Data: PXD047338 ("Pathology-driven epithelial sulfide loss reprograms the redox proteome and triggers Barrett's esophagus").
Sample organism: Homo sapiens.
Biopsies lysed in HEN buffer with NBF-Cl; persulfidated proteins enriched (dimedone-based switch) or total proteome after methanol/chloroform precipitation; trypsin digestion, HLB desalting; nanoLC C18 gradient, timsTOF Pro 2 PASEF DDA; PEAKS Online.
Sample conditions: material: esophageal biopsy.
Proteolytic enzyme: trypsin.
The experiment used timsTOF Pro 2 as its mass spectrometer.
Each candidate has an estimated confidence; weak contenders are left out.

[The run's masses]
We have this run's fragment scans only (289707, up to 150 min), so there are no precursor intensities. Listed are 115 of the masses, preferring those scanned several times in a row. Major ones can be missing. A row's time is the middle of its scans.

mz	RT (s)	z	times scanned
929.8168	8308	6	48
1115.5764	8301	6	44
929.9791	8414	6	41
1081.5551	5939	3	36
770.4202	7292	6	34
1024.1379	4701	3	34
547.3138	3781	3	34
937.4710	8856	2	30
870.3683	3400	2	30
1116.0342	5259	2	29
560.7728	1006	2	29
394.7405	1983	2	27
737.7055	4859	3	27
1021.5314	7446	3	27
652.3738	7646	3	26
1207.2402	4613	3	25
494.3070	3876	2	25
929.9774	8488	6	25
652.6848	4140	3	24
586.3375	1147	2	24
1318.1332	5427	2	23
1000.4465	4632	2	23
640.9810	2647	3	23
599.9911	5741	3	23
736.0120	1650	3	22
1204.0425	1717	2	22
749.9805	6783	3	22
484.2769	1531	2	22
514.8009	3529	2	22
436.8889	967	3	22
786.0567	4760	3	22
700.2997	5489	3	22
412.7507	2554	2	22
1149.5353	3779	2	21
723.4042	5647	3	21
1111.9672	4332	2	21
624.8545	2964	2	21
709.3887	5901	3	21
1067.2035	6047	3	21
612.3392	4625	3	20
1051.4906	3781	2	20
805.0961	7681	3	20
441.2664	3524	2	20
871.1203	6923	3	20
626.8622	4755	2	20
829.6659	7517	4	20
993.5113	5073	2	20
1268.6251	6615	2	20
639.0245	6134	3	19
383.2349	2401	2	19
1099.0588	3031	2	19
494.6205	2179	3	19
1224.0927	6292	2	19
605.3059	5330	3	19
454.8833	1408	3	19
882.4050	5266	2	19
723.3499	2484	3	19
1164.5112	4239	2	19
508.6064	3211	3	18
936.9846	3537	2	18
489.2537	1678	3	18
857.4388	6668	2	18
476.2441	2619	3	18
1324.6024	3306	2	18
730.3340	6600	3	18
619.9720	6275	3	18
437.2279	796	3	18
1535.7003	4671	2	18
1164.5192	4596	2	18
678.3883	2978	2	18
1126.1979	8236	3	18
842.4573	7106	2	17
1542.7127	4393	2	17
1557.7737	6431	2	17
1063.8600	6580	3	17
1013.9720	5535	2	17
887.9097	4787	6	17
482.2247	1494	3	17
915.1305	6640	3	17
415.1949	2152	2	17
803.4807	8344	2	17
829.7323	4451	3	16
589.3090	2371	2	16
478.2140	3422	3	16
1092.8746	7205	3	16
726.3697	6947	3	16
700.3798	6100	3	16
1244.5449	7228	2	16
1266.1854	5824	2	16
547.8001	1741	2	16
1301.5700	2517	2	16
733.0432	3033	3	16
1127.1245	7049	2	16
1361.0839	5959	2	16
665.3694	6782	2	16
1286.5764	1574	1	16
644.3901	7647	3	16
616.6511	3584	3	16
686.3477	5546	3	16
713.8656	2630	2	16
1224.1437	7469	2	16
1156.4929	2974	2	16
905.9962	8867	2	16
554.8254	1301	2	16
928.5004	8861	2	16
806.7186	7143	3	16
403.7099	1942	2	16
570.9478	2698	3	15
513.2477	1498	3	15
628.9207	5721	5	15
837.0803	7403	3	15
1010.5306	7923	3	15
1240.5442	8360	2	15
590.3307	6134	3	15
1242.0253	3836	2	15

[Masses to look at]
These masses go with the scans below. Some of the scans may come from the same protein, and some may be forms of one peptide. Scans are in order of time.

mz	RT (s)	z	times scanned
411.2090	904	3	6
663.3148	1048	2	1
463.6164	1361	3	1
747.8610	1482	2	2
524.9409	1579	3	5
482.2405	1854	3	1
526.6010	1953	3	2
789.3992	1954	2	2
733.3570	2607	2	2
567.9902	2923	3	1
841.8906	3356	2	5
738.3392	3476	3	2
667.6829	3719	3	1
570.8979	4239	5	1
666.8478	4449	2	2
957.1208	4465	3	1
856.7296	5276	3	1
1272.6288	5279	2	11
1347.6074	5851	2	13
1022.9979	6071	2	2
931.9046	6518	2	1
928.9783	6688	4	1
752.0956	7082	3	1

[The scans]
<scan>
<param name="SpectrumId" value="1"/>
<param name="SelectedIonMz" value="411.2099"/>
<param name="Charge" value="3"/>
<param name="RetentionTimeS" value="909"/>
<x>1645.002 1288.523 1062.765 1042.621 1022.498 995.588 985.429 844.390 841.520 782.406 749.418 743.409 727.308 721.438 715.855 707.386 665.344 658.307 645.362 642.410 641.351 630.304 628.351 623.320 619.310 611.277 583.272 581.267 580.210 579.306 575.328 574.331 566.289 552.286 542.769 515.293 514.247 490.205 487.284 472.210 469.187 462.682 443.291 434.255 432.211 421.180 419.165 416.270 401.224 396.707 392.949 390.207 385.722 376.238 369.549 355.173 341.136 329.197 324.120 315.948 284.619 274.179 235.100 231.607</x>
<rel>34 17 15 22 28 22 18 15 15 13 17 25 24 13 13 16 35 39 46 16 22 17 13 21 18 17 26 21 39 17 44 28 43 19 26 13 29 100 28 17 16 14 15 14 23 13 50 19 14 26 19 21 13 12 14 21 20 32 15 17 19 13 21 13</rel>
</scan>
Peptide call: RM[Oxidation]DAPASAAAVR
Est. probability: 0.90
Alternative assignments: none
Annotation:
b3-CH4SO: 355.173
b3: 419.165
b4: 490.205
y6: 574.331
y7-NH3: 628.351
y7: 645.362
b6: 658.307
b7-H2O: 727.308

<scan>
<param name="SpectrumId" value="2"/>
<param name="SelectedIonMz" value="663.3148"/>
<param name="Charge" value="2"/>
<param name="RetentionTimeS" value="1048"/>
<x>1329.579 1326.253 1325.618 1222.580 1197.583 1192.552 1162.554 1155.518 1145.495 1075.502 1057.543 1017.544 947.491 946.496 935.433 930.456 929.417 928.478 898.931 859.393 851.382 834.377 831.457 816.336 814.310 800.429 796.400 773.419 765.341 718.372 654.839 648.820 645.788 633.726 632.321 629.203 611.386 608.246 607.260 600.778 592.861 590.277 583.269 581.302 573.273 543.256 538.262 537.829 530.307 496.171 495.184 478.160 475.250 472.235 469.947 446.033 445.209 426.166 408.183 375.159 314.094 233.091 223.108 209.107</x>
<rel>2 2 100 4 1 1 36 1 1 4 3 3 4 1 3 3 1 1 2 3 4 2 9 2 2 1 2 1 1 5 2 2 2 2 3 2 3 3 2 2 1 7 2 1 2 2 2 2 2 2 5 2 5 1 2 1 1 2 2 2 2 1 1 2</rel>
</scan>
Peptide call: YSEDLKDAQEK
Est. probability: 0.99
Alternative assignments: none
Annotation:
a2: 223.108
b2-H2O: 233.091
y4: 475.250
y9^2+: 538.262
y10-NH3^2+: 573.273
y5: 590.277
b5: 608.246
y6: 718.372
y7: 831.457
b7: 851.382
y8-H2O: 928.478
y8: 946.496
y10: 1162.554
precursor: 1325.618

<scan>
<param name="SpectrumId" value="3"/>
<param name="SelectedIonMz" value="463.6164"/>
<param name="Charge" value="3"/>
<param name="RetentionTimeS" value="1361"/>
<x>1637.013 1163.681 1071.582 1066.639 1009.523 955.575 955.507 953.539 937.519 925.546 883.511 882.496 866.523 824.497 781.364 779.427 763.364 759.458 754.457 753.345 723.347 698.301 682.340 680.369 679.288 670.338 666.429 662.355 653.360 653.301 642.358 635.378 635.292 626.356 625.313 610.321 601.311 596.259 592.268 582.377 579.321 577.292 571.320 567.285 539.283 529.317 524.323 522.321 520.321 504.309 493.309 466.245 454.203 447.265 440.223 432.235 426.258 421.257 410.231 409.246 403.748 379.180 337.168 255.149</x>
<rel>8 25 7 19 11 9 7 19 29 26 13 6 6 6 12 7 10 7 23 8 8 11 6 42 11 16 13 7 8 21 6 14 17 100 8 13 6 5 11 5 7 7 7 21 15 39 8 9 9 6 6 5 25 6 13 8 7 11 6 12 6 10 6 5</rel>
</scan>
Peptide call: KPPLAQKPSVAPR
Est. probability: 0.99
Alternative assignments: none
Annotation:
y2-NH3: 255.149
y5: 529.317
y6: 626.356
b6: 635.378
y7: 754.457
y8: 882.496
y9: 953.539
y10: 1066.639
y11: 1163.681
Likely co-fragmented peptide: TGTHGLLVK [z=2] - b5 454.203, b6 567.285, y6 666.429, b7 680.369, y8 824.497

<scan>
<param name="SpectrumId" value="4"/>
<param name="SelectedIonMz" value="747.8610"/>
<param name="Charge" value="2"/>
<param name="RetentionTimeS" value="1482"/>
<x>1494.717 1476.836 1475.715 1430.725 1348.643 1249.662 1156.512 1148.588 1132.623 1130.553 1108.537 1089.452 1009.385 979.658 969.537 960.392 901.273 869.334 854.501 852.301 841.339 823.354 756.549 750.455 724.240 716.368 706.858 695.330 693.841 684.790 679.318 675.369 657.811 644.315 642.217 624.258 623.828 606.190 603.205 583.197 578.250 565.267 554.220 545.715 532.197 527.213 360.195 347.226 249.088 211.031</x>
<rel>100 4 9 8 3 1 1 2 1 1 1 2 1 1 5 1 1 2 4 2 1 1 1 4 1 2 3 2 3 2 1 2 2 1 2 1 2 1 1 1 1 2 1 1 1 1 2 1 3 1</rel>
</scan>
Peptide call: M[Oxidation]TNYDVEHTIKK
Est. probability: 0.90
Alternative assignments: none
Annotation:
b2: 249.088
b9-NH3^2+: 545.715
b9^2+: 554.220
y10^2+: 623.828
a7: 841.339
b7-NH3: 852.301
y7: 854.501
b7: 869.334
y8: 969.537
b9-H2O: 1089.452
b11: 1348.643
precursor: 1494.717

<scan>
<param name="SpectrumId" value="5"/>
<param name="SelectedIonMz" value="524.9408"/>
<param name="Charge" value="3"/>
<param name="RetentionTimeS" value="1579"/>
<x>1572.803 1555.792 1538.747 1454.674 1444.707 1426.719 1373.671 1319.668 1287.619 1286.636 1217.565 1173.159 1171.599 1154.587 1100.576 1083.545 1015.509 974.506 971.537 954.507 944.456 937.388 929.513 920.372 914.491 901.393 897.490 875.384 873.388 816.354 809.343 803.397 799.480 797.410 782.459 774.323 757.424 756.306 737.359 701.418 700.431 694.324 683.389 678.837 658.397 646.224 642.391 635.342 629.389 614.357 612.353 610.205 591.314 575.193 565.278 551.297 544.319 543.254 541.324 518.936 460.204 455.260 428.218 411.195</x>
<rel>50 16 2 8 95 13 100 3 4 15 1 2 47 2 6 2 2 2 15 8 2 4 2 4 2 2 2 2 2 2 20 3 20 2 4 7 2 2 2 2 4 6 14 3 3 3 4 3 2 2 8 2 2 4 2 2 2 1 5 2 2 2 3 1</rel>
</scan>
Peptide call: KASDAEGDVAALNRR
Est. probability: 0.99
Alternative assignments: none
Annotation:
precursor-H2O^3+: 518.936
y4-NH3: 541.324
y5-NH3: 612.353
y5: 629.389
y13-NH3^2+: 678.837
y6-NH3: 683.389
y6: 700.431
b8-H2O: 756.306
b8: 774.323
y7-NH3: 782.459
y7: 799.480
b9: 873.388
y8-NH3: 897.490
y9-NH3: 954.507
y9: 971.537
y10-NH3: 1083.545
y10: 1100.576
y11-NH3: 1154.587
y11: 1171.599
y12: 1286.636
y13: 1373.671
y14-H2O: 1426.719
y14: 1444.707
precursor: 1572.803

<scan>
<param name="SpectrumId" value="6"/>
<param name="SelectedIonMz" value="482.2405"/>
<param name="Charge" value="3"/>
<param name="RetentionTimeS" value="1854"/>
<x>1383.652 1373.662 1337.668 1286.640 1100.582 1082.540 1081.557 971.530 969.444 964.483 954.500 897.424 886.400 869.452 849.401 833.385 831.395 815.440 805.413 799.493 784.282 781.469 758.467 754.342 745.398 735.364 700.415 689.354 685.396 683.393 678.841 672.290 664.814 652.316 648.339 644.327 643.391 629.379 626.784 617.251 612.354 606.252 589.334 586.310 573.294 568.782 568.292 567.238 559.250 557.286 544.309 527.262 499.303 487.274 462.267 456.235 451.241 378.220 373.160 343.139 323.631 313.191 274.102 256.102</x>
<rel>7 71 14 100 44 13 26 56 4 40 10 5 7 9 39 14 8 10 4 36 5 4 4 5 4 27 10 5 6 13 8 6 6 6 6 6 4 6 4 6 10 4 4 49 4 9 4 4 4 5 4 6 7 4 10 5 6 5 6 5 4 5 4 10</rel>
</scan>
Relative to scan 5, the neutral mass is about 128.10 Da lighter. The peaks in common include scan 5's y5, y6, y7, y9, y10, y12 and y13.
Peptide call: ASDAEGDVAALNRR
Est. probability: 0.99
Alternative assignments: none
Annotation:
b3: 274.102
y11^2+: 586.310
y5-NH3: 612.354
b13-H2O^2+: 626.784
y5: 629.379
y6-NH3: 683.393
y6: 700.415
y7: 799.493
y9-NH3: 954.500
y9: 971.530
y10: 1100.582
y12: 1286.640
y13: 1373.662

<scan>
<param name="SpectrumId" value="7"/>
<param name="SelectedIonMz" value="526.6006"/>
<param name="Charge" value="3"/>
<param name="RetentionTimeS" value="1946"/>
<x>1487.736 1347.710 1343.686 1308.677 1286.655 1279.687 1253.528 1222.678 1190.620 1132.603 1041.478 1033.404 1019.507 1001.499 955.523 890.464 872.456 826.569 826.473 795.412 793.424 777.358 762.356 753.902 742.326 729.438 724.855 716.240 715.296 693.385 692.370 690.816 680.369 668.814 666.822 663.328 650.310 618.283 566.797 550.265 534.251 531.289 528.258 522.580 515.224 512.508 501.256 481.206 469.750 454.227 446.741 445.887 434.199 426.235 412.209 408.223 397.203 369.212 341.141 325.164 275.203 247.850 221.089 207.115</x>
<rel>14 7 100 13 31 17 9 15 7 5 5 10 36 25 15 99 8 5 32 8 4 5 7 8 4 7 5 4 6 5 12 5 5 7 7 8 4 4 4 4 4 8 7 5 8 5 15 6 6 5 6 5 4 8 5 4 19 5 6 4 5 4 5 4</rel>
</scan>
Peptide call: AYGPGIEPTGNM[Oxidation]VKK
Est. probability: 0.99
Alternative assignments: none
Annotation:
a2: 207.115
int. YG: 221.089
y2: 275.203
y7^2+: 397.203
y9-H2O^2+: 501.256
y10^2+: 566.797
y13-H2O^2+: 663.328
y6: 692.370
y7: 793.424
y8-CH4SO: 826.473
y8-H2O: 872.456
y8: 890.464
y9-H2O: 1001.499
y9: 1019.507
y10: 1132.603
y13-CH4SO: 1279.687
y12: 1286.655
y13: 1343.686

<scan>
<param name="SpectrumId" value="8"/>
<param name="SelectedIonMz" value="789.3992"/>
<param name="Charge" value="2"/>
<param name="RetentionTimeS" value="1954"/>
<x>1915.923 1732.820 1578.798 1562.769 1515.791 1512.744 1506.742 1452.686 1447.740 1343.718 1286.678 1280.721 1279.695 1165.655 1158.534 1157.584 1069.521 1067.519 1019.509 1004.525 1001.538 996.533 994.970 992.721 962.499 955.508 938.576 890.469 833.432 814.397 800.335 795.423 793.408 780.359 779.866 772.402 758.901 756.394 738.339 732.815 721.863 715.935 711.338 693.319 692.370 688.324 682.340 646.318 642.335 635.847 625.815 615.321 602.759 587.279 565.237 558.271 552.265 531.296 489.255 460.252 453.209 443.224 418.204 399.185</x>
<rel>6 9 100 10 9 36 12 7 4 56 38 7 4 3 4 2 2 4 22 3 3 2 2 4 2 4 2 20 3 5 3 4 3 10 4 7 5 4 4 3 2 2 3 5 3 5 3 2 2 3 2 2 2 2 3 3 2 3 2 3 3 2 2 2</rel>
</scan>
The same neutral mass as scan 7, at another charge and at about the same time. The peaks in common include that scan's y6, y7, y8, y9 and y12.
Peptide call: AYGPGIEPTGNM[Oxidation]VKK
Est. probability: 0.99
Alternative assignments: none
Annotation:
b7: 688.324
y6: 692.370
y7: 793.408
y8: 890.469
y9-CH4SO: 955.508
y9: 1019.509
y13-CH4SO: 1279.695
y12: 1286.678
y14: 1506.742

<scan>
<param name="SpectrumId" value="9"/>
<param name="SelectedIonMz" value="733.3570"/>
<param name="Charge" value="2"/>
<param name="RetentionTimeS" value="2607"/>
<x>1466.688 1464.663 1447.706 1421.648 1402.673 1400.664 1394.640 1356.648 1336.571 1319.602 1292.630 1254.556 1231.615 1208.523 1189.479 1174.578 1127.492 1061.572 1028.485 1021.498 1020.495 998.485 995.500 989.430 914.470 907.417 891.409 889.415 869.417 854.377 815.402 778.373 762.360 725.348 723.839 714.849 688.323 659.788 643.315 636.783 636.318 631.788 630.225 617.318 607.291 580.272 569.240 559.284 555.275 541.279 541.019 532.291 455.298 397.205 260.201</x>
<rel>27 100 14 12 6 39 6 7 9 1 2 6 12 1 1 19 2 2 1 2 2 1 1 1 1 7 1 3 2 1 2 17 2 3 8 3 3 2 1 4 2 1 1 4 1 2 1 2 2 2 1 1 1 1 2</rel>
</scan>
Relative to scan 7, the neutral mass is about 112.08 Da lighter. Moved by the same mass: scan 7's y8 to 778.373 (y7 here), y9 to 907.417 (y8 here), y12 to 1174.578 (y11 here), y13 to 1231.615 (y12 here).
Peptide call: AYGPGIEPTGNM[Dioxidation]VK
Est. probability: 0.80
Alternative assignments: none
Annotation:
int. PGIE: 397.205
b6-H2O: 541.279
b6: 559.284
y5: 580.272
y12-H2O^2+: 607.291
b7: 688.323
y7: 778.373
y8-H2O: 889.415
y8: 907.417
y9: 1020.495
y9 iso1: 1021.498
y11: 1174.578
y12: 1231.615
b13: 1319.602
y13: 1394.640

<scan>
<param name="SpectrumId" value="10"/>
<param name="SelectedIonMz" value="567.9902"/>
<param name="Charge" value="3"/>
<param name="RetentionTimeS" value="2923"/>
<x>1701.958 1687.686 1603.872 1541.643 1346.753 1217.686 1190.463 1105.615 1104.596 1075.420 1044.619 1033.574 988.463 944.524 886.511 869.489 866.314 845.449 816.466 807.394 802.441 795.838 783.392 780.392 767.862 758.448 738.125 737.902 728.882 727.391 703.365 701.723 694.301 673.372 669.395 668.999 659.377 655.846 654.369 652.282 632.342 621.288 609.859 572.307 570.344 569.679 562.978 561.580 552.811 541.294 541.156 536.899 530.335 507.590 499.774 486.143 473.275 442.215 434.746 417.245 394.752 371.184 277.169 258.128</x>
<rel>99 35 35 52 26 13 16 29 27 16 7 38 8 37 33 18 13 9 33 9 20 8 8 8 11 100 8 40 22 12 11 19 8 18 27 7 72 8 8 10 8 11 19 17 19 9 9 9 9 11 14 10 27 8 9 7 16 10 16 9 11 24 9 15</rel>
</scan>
Peptide call: VKEQLAFQVEQVKR
Est. probability: 0.99
Alternative assignments: none
Annotation:
y7-H2O^2+: 434.746
y4: 530.335
y9^2+: 552.811
y5: 659.377
b6: 669.395
y11^2+: 673.372
y12^2+: 737.902
y6: 758.448
b7: 816.466
y7-NH3: 869.489
y7: 886.511
b8: 944.524
y8: 1033.574
y9: 1104.596
y10: 1217.686
precursor: 1701.958

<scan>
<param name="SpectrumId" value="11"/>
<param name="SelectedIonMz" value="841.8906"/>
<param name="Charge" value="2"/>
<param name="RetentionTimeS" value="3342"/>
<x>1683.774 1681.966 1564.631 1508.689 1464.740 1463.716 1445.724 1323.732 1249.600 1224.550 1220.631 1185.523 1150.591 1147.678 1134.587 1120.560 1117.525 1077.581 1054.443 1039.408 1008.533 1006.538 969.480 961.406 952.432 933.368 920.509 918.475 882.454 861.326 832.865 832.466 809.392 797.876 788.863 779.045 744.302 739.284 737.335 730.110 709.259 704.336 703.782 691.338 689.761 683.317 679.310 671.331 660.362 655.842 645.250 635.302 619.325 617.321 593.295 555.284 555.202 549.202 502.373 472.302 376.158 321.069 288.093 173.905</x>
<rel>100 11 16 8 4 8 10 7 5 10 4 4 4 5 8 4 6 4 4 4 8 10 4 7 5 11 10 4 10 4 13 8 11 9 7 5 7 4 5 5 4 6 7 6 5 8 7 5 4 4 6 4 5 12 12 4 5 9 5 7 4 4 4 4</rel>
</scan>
Peptide call: AM[Oxidation]SQDGASQFQEVIR
Est. probability: 0.90
Alternative assignments: none
Annotation:
b5: 549.202
y14-NH3^2+: 797.876
y8: 1006.538
b10: 1039.408
y9: 1077.581
y10: 1134.587
y11: 1249.600
y13: 1464.740
b14: 1508.689

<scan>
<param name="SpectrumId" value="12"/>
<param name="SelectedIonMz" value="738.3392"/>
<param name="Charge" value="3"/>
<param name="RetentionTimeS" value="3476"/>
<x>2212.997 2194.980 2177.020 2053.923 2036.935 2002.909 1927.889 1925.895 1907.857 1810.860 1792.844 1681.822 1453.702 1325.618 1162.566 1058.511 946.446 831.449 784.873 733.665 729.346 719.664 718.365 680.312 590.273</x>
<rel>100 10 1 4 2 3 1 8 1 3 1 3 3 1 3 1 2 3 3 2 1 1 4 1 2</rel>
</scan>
Relative to scan 2, the neutral mass is about 887.38 Da heavier. Shared peaks include scan 2's y5, y6, y7 and y10.
Peptide call: GTEDELDKYSEDLKDAQEK
Est. probability: 0.99
Alternative assignments: none
Annotation:
y5: 590.273
y6: 718.365
y13^2+: 784.873
y7: 831.449
y9-NH3: 1058.511
y10: 1162.566
y11: 1325.618
y12: 1453.702
y14: 1681.822
y15-H2O: 1792.844
y15: 1810.860
y16-H2O: 1907.857
y16: 1925.895
y17-H2O: 2036.935
precursor: 2212.997

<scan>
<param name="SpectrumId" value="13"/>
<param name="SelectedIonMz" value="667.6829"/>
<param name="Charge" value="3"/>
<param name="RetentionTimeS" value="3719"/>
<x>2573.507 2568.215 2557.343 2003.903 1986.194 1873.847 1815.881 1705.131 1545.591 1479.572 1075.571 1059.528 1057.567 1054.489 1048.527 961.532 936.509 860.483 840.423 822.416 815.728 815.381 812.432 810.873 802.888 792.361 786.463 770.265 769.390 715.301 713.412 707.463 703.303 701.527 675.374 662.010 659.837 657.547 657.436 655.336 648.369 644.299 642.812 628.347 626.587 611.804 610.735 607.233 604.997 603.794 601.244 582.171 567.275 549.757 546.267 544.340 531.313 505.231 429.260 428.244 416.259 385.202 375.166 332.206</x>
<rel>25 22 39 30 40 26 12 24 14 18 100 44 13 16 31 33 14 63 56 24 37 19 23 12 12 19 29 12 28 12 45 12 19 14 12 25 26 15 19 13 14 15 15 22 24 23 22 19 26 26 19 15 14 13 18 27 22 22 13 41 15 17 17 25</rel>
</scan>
Peptide call: RLQEQNAIDM[Oxidation]EIIVNAK
Est. probability: 0.90
Alternative assignments: none
Annotation:
b6^2+: 385.202
y5: 544.340
b5: 655.336
y6: 657.436
precursor-NH3^3+: 662.010
b6: 769.390
y7: 786.463
a7: 812.432
b7-H2O: 822.416
b7: 840.423
y9: 1048.527
Likely co-fragmented peptide: IM[Oxidation]NTFSVVPSPK [z=2] - b3 375.166, y4 428.244, y7 713.412, y8 860.483, y9 961.532, y10 1075.571

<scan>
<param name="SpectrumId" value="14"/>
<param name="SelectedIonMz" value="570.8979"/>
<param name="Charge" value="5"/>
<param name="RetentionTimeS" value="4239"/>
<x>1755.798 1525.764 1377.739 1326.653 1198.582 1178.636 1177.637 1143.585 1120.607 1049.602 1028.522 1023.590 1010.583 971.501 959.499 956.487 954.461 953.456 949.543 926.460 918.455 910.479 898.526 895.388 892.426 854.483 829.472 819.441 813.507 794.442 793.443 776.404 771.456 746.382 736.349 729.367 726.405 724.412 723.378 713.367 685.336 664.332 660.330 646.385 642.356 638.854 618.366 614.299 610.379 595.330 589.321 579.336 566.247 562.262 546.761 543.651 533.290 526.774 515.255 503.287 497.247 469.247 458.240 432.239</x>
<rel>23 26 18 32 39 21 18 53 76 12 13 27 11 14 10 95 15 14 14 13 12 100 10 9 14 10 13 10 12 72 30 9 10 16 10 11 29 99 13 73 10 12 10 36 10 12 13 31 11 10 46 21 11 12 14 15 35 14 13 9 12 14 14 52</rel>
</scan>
Peptide call: YKGQHVPGSPFQFTVGPLGEGGAHKVR
Est. probability: 0.90
Alternative assignments: none
Annotation:
y10-H2O^2+: 503.287
y12^2+: 589.321
y5: 610.379
b5: 614.299
y13^2+: 638.854
b6: 713.367
y7: 724.412
y22^3+: 746.382
y9: 910.479
b9: 954.461
y11: 1120.607
y12: 1177.637
y23-H2O^2+: 1178.636
b11: 1198.582
b12: 1326.653
y14: 1377.739

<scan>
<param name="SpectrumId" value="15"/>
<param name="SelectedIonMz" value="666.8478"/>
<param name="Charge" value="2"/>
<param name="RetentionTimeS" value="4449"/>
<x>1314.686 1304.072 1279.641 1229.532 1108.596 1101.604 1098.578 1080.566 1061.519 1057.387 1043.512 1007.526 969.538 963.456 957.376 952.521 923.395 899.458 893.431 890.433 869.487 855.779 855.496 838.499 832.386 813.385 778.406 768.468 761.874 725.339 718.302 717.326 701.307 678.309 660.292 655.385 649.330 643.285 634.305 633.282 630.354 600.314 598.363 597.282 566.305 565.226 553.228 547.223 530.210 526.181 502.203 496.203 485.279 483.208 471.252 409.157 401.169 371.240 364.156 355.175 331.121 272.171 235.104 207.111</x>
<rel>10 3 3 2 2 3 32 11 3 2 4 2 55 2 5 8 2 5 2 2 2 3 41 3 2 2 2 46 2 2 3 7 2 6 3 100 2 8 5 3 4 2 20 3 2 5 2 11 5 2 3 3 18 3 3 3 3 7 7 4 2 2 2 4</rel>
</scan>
Peptide call: SFENSLGINVPR
Est. probability: 0.99
Alternative assignments: none
Annotation:
a2: 207.111
b2: 235.104
y2: 272.171
int. ENS: 331.121
b3: 364.156
y3: 371.240
y4: 485.279
b5-H2O: 547.223
b5: 565.226
y5: 598.363
y6: 655.385
b6-H2O: 660.292
b6: 678.309
b7-H2O: 717.326
b7-NH3: 718.302
y7: 768.468
y8: 855.496
y9-NH3: 952.521
y9: 969.538
b10-H2O: 1043.512
b10: 1061.519
y10-H2O: 1080.566
y10: 1098.578

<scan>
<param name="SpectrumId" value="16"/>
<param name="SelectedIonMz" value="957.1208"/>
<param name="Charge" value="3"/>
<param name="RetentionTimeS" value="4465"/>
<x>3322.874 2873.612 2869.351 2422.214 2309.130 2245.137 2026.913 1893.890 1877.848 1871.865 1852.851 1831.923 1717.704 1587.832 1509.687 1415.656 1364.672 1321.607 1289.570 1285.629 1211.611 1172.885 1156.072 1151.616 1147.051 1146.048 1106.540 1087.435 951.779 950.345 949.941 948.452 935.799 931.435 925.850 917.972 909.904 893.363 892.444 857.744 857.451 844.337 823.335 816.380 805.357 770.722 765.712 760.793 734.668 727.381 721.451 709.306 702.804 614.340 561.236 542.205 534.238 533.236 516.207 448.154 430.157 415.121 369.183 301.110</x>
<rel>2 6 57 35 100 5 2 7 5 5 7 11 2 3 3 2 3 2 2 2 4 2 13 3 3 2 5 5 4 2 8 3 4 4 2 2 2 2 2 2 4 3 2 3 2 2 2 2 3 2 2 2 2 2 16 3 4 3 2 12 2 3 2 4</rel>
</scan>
Peptide call: DGQM[Oxidation]LPGEDEPLHALVTANTM[Oxidation]ENVKK
Est. probability: 0.60
Alternative assignments: none
Annotation:
b3: 301.110
b4: 448.154
a5: 533.236
b5: 561.236
b13-H2O^2+: 709.306
b8: 844.337
y20^2+: 1106.540
y21-H2O^2+: 1146.048
y22^2+: 1211.611
b24-NH3^2+: 1289.570
y21-CH4SO: 2245.137
y21: 2309.130
y22: 2422.214
precursor: 2869.351

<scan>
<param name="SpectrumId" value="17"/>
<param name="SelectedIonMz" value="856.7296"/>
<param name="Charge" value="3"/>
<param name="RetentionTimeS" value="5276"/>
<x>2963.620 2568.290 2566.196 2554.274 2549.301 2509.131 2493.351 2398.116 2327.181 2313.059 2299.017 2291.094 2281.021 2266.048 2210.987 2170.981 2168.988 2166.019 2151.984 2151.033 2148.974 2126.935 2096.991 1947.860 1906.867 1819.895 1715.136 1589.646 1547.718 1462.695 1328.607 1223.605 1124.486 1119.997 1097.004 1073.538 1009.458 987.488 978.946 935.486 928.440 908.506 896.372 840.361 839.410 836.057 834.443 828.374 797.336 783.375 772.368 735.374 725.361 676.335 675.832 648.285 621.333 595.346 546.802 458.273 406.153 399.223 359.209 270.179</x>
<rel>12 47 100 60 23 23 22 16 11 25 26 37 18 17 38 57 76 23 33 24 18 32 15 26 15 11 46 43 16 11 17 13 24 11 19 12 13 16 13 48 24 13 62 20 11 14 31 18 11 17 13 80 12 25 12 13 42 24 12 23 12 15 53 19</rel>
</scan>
Peptide call: GLVEPVDVVDNADGTQTVNYVPSR + an aluminium ion in place of three protons (+23.958 Da) (site open)
Est. probability: 0.40
Alternative assignments: none
Annotation:
b3: 270.179
y3: 359.209
b4: 399.223
y4: 458.273
b6: 595.346
y5: 621.333
y6: 735.374
y7: 834.443
b9: 908.506
y8: 935.486
y18-NH3^2+: 978.946
b19: 1947.860
y20-H2O: 2151.984
y21-H2O: 2281.021
y21: 2299.017
y22: 2398.116

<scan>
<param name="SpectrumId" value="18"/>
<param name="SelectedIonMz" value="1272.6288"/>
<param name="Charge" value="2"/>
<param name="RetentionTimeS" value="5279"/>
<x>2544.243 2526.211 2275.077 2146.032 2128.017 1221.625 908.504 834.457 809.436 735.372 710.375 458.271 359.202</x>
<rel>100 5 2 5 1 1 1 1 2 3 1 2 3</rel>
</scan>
Peptide call: GLVEPVDVVDNADGTQTVNYVPSR
Est. probability: 0.90
Alternative assignments: none
Annotation:
y3: 359.202
y4: 458.271
b7: 710.375
y6: 735.372
b8: 809.436
b9: 908.504
y11: 1221.625
y20-H2O: 2128.017
y20: 2146.032
y21: 2275.077
precursor: 2544.243

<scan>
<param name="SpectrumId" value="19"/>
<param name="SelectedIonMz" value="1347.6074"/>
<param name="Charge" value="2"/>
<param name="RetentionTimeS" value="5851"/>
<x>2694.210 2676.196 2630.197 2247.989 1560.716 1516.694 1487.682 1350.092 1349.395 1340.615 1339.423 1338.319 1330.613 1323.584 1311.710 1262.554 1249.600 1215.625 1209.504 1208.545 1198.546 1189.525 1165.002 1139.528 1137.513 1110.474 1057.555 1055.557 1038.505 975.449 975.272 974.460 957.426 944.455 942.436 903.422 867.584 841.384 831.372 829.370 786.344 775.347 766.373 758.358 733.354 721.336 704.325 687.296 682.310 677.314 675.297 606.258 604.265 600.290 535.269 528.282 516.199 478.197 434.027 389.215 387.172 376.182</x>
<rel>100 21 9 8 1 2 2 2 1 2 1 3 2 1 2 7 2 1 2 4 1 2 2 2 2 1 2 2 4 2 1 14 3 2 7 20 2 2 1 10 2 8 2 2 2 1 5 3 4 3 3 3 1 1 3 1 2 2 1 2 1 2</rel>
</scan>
Peptide call: AVEFQEAQAYADDNSLLFM[Oxidation]ETSAK
Est. probability: 0.99
Alternative assignments: none
Annotation:
int. VEF: 376.182
y5: 535.269
y12-H2O^2+: 677.314
y6: 682.310
b6-NH3: 687.296
b6: 704.325
b7: 775.347
y7: 829.370
b8: 903.422
y8: 942.436
b9-NH3: 957.426
b9: 974.460
y9-NH3: 1038.505
y9: 1055.557
b10: 1137.513
y21-NH3^2+: 1189.525
b11: 1208.545
y22^2+: 1262.554
b12: 1323.584
y20: 2247.989
precursor: 2694.210

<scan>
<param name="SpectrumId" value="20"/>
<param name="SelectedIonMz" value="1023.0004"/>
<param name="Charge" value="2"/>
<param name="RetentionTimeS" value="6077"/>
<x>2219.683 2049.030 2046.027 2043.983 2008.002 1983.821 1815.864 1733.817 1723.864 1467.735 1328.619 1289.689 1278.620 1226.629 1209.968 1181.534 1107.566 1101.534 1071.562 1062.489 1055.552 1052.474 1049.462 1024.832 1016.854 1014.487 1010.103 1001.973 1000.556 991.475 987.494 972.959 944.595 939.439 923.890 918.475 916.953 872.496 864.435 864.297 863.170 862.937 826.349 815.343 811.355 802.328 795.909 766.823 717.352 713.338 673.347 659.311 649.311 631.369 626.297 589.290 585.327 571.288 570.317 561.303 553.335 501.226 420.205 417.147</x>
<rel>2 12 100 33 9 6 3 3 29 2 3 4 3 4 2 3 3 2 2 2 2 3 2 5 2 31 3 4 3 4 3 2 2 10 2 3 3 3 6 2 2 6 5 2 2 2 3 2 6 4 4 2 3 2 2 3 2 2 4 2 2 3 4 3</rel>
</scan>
Peptide call: ASYPGLQFEIIAM[Oxidation]STTGDK
Est. probability: 0.90
Alternative assignments: none
Annotation:
y4: 420.205
a6: 561.303
b6-H2O: 571.288
b6: 589.290
b7: 717.352
y8: 826.349
b8: 864.435
y9: 939.439
y18^2+: 987.494
precursor-NH3^2+: 1014.487
y12: 1328.619
y16: 1723.864

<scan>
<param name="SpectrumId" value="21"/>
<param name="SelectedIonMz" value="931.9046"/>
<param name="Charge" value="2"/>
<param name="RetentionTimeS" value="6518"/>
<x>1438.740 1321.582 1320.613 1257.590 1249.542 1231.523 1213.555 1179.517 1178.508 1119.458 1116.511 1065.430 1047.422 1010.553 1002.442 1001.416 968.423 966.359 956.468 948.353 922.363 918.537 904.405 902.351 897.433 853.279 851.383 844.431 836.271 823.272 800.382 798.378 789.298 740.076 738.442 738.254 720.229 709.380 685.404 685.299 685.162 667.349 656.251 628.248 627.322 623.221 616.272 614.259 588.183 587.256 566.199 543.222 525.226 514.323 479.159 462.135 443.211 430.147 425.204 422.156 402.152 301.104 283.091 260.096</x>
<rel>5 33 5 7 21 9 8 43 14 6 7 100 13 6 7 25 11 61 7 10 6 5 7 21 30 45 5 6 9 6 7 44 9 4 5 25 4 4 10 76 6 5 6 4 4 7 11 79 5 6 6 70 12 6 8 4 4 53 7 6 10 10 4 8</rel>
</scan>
Peptide call: [Acetyl]-SGNGNAAATAEENSPKM[Oxidation]R
Est. probability: 0.60
Alternative assignments: none
Annotation:
b6: 543.222
b7: 614.259
b8: 685.299
b11-H2O: 968.423
y12: 1320.613

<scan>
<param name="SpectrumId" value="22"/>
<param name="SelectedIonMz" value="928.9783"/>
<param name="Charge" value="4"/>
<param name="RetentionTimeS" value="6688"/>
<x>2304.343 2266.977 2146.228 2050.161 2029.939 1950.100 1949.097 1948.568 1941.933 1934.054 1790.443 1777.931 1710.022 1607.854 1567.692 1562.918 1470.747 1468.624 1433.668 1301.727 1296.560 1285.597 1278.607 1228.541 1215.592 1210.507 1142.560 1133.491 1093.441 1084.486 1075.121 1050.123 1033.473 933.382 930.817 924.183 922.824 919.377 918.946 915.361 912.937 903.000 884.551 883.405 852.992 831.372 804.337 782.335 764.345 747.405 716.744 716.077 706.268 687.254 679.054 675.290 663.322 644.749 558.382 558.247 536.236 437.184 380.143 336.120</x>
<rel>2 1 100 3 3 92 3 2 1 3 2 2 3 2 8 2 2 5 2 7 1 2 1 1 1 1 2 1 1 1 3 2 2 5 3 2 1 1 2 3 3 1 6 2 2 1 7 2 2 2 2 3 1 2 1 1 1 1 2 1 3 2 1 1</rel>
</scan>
Peptide call: EEGPYEVEVTYDGVPVPGSPFPLEAVAPTKPSKVK
Est. probability: 0.60
Alternative assignments: none
Annotation:
int. YDG: 336.120
int. TYD: 380.143
b6-H2O: 687.254
y21^3+: 716.077
b7: 804.337
y8: 884.551
b8-H2O: 915.361
b8: 933.382
b10: 1133.491
b11: 1296.560
b13: 1468.624
b14: 1567.692
y19: 1950.100
y21: 2146.228

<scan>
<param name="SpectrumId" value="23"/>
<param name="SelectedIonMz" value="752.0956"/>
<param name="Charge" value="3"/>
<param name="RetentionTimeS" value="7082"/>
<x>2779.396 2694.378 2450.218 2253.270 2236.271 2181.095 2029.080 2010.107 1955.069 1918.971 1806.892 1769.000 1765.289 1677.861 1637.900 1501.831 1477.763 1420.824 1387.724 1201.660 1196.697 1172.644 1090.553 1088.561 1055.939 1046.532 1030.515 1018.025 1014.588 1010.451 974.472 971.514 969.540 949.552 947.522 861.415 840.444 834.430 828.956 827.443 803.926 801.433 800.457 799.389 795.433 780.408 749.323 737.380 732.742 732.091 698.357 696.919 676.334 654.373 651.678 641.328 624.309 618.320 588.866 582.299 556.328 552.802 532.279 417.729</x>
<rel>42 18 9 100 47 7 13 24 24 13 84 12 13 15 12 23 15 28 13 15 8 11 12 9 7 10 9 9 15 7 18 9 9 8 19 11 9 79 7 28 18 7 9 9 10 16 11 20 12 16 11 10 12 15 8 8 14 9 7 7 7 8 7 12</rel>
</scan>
Peptide call: LLGW[Oxidation]IQNKLPQLPITNFSR
Est. probability: 0.35
Alternative assignments: none
Annotation:
y7^2+: 417.729
y5: 624.309
b11^2+: 654.373
y6: 737.380
y7: 834.430
y8: 947.522
b8: 969.540
y10: 1172.644
b12: 1420.824
y14-H2O: 1637.900
y15: 1769.000
y17-H2O: 2010.107

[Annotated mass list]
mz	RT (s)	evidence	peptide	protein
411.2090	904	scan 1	RM[Oxidation]DAPASAAAVR	AKR7A2
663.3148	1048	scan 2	YSEDLKDAQEK	TPM4
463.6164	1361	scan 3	KPPLAQKPSVAPR	HIP1R
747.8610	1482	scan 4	M[Oxidation]TNYDVEHTIKK	ANXA6
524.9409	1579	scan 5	KASDAEGDVAALNRR	TPM4
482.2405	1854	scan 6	ASDAEGDVAALNRR	TPM4
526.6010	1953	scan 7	AYGPGIEPTGNM[Oxidation]VKK	FLNA
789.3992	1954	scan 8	AYGPGIEPTGNM[Oxidation]VKK	FLNA
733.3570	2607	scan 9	AYGPGIEPTGNM[Dioxidation]VK (uncertain)	FLNA, if the peptide is right
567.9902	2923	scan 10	VKEQLAFQVEQVKR	HIP1R
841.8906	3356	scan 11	AM[Oxidation]SQDGASQFQEVIR	UGP2
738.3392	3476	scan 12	GTEDELDKYSEDLKDAQEK	TPM4
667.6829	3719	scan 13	RLQEQNAIDM[Oxidation]EIIVNAK	UGP2
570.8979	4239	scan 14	YKGQHVPGSPFQFTVGPLGEGGAHKVR	FLNA
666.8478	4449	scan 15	SFENSLGINVPR	UGP2
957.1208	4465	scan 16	DGQM[Oxidation]LPGEDEPLHALVTANTM[Oxidation]ENVKK (uncertain)	SF1, if the peptide is right
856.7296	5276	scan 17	GLVEPVDVVDNADGTQTVNYVPSR with an aluminium ion in place of three protons (+23.958 Da) (unlocalised) (only a guess)	FLNA, if the peptide is right
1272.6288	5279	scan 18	GLVEPVDVVDNADGTQTVNYVPSR	FLNA
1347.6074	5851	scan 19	AVEFQEAQAYADDNSLLFM[Oxidation]ETSAK	RAB5C
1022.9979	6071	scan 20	ASYPGLQFEIIAM[Oxidation]STTGDK	HMBS
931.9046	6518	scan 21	[Acetyl]-SGNGNAAATAEENSPKM[Oxidation]R (uncertain)	HMBS, if the peptide is right
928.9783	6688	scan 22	EEGPYEVEVTYDGVPVPGSPFPLEAVAPTKPSKVK (uncertain)	FLNA, if the peptide is right
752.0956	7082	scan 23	LLGW[Oxidation]IQNKLPQLPITNFSR (only a guess)	FLNA, if the peptide is right

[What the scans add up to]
- Scans 2, 5, 6 and 12: 4 peptides of Isoform 2 of Tropomyosin alpha-4 chain (TPM4, P67936-2). These scans cover residues 52-70 and 77-91 of its 284 residues.
- Scans 3 and 10: 2 peptides of Huntingtin-interacting protein 1-related protein (HIP1R, O75146). These scans cover residues 488-501 and 1037-1049 of its 1068 residues.
- Scans 7, 8, 14 and 18: 3 peptides of Filamin-A (FLNA, P21333). These scans cover residues 286-300, 1492-1515 and 2216-2242 of its 2647 residues. Scans 9, 17, 22 and 23 may belong here too.
- Scans 11, 13 and 15: 3 peptides of UTP--glucose-1-phosphate uridylyltransferase (UGP2, Q16851). These scans cover residues 11-25, 341-357 and 378-389 of its 508 residues.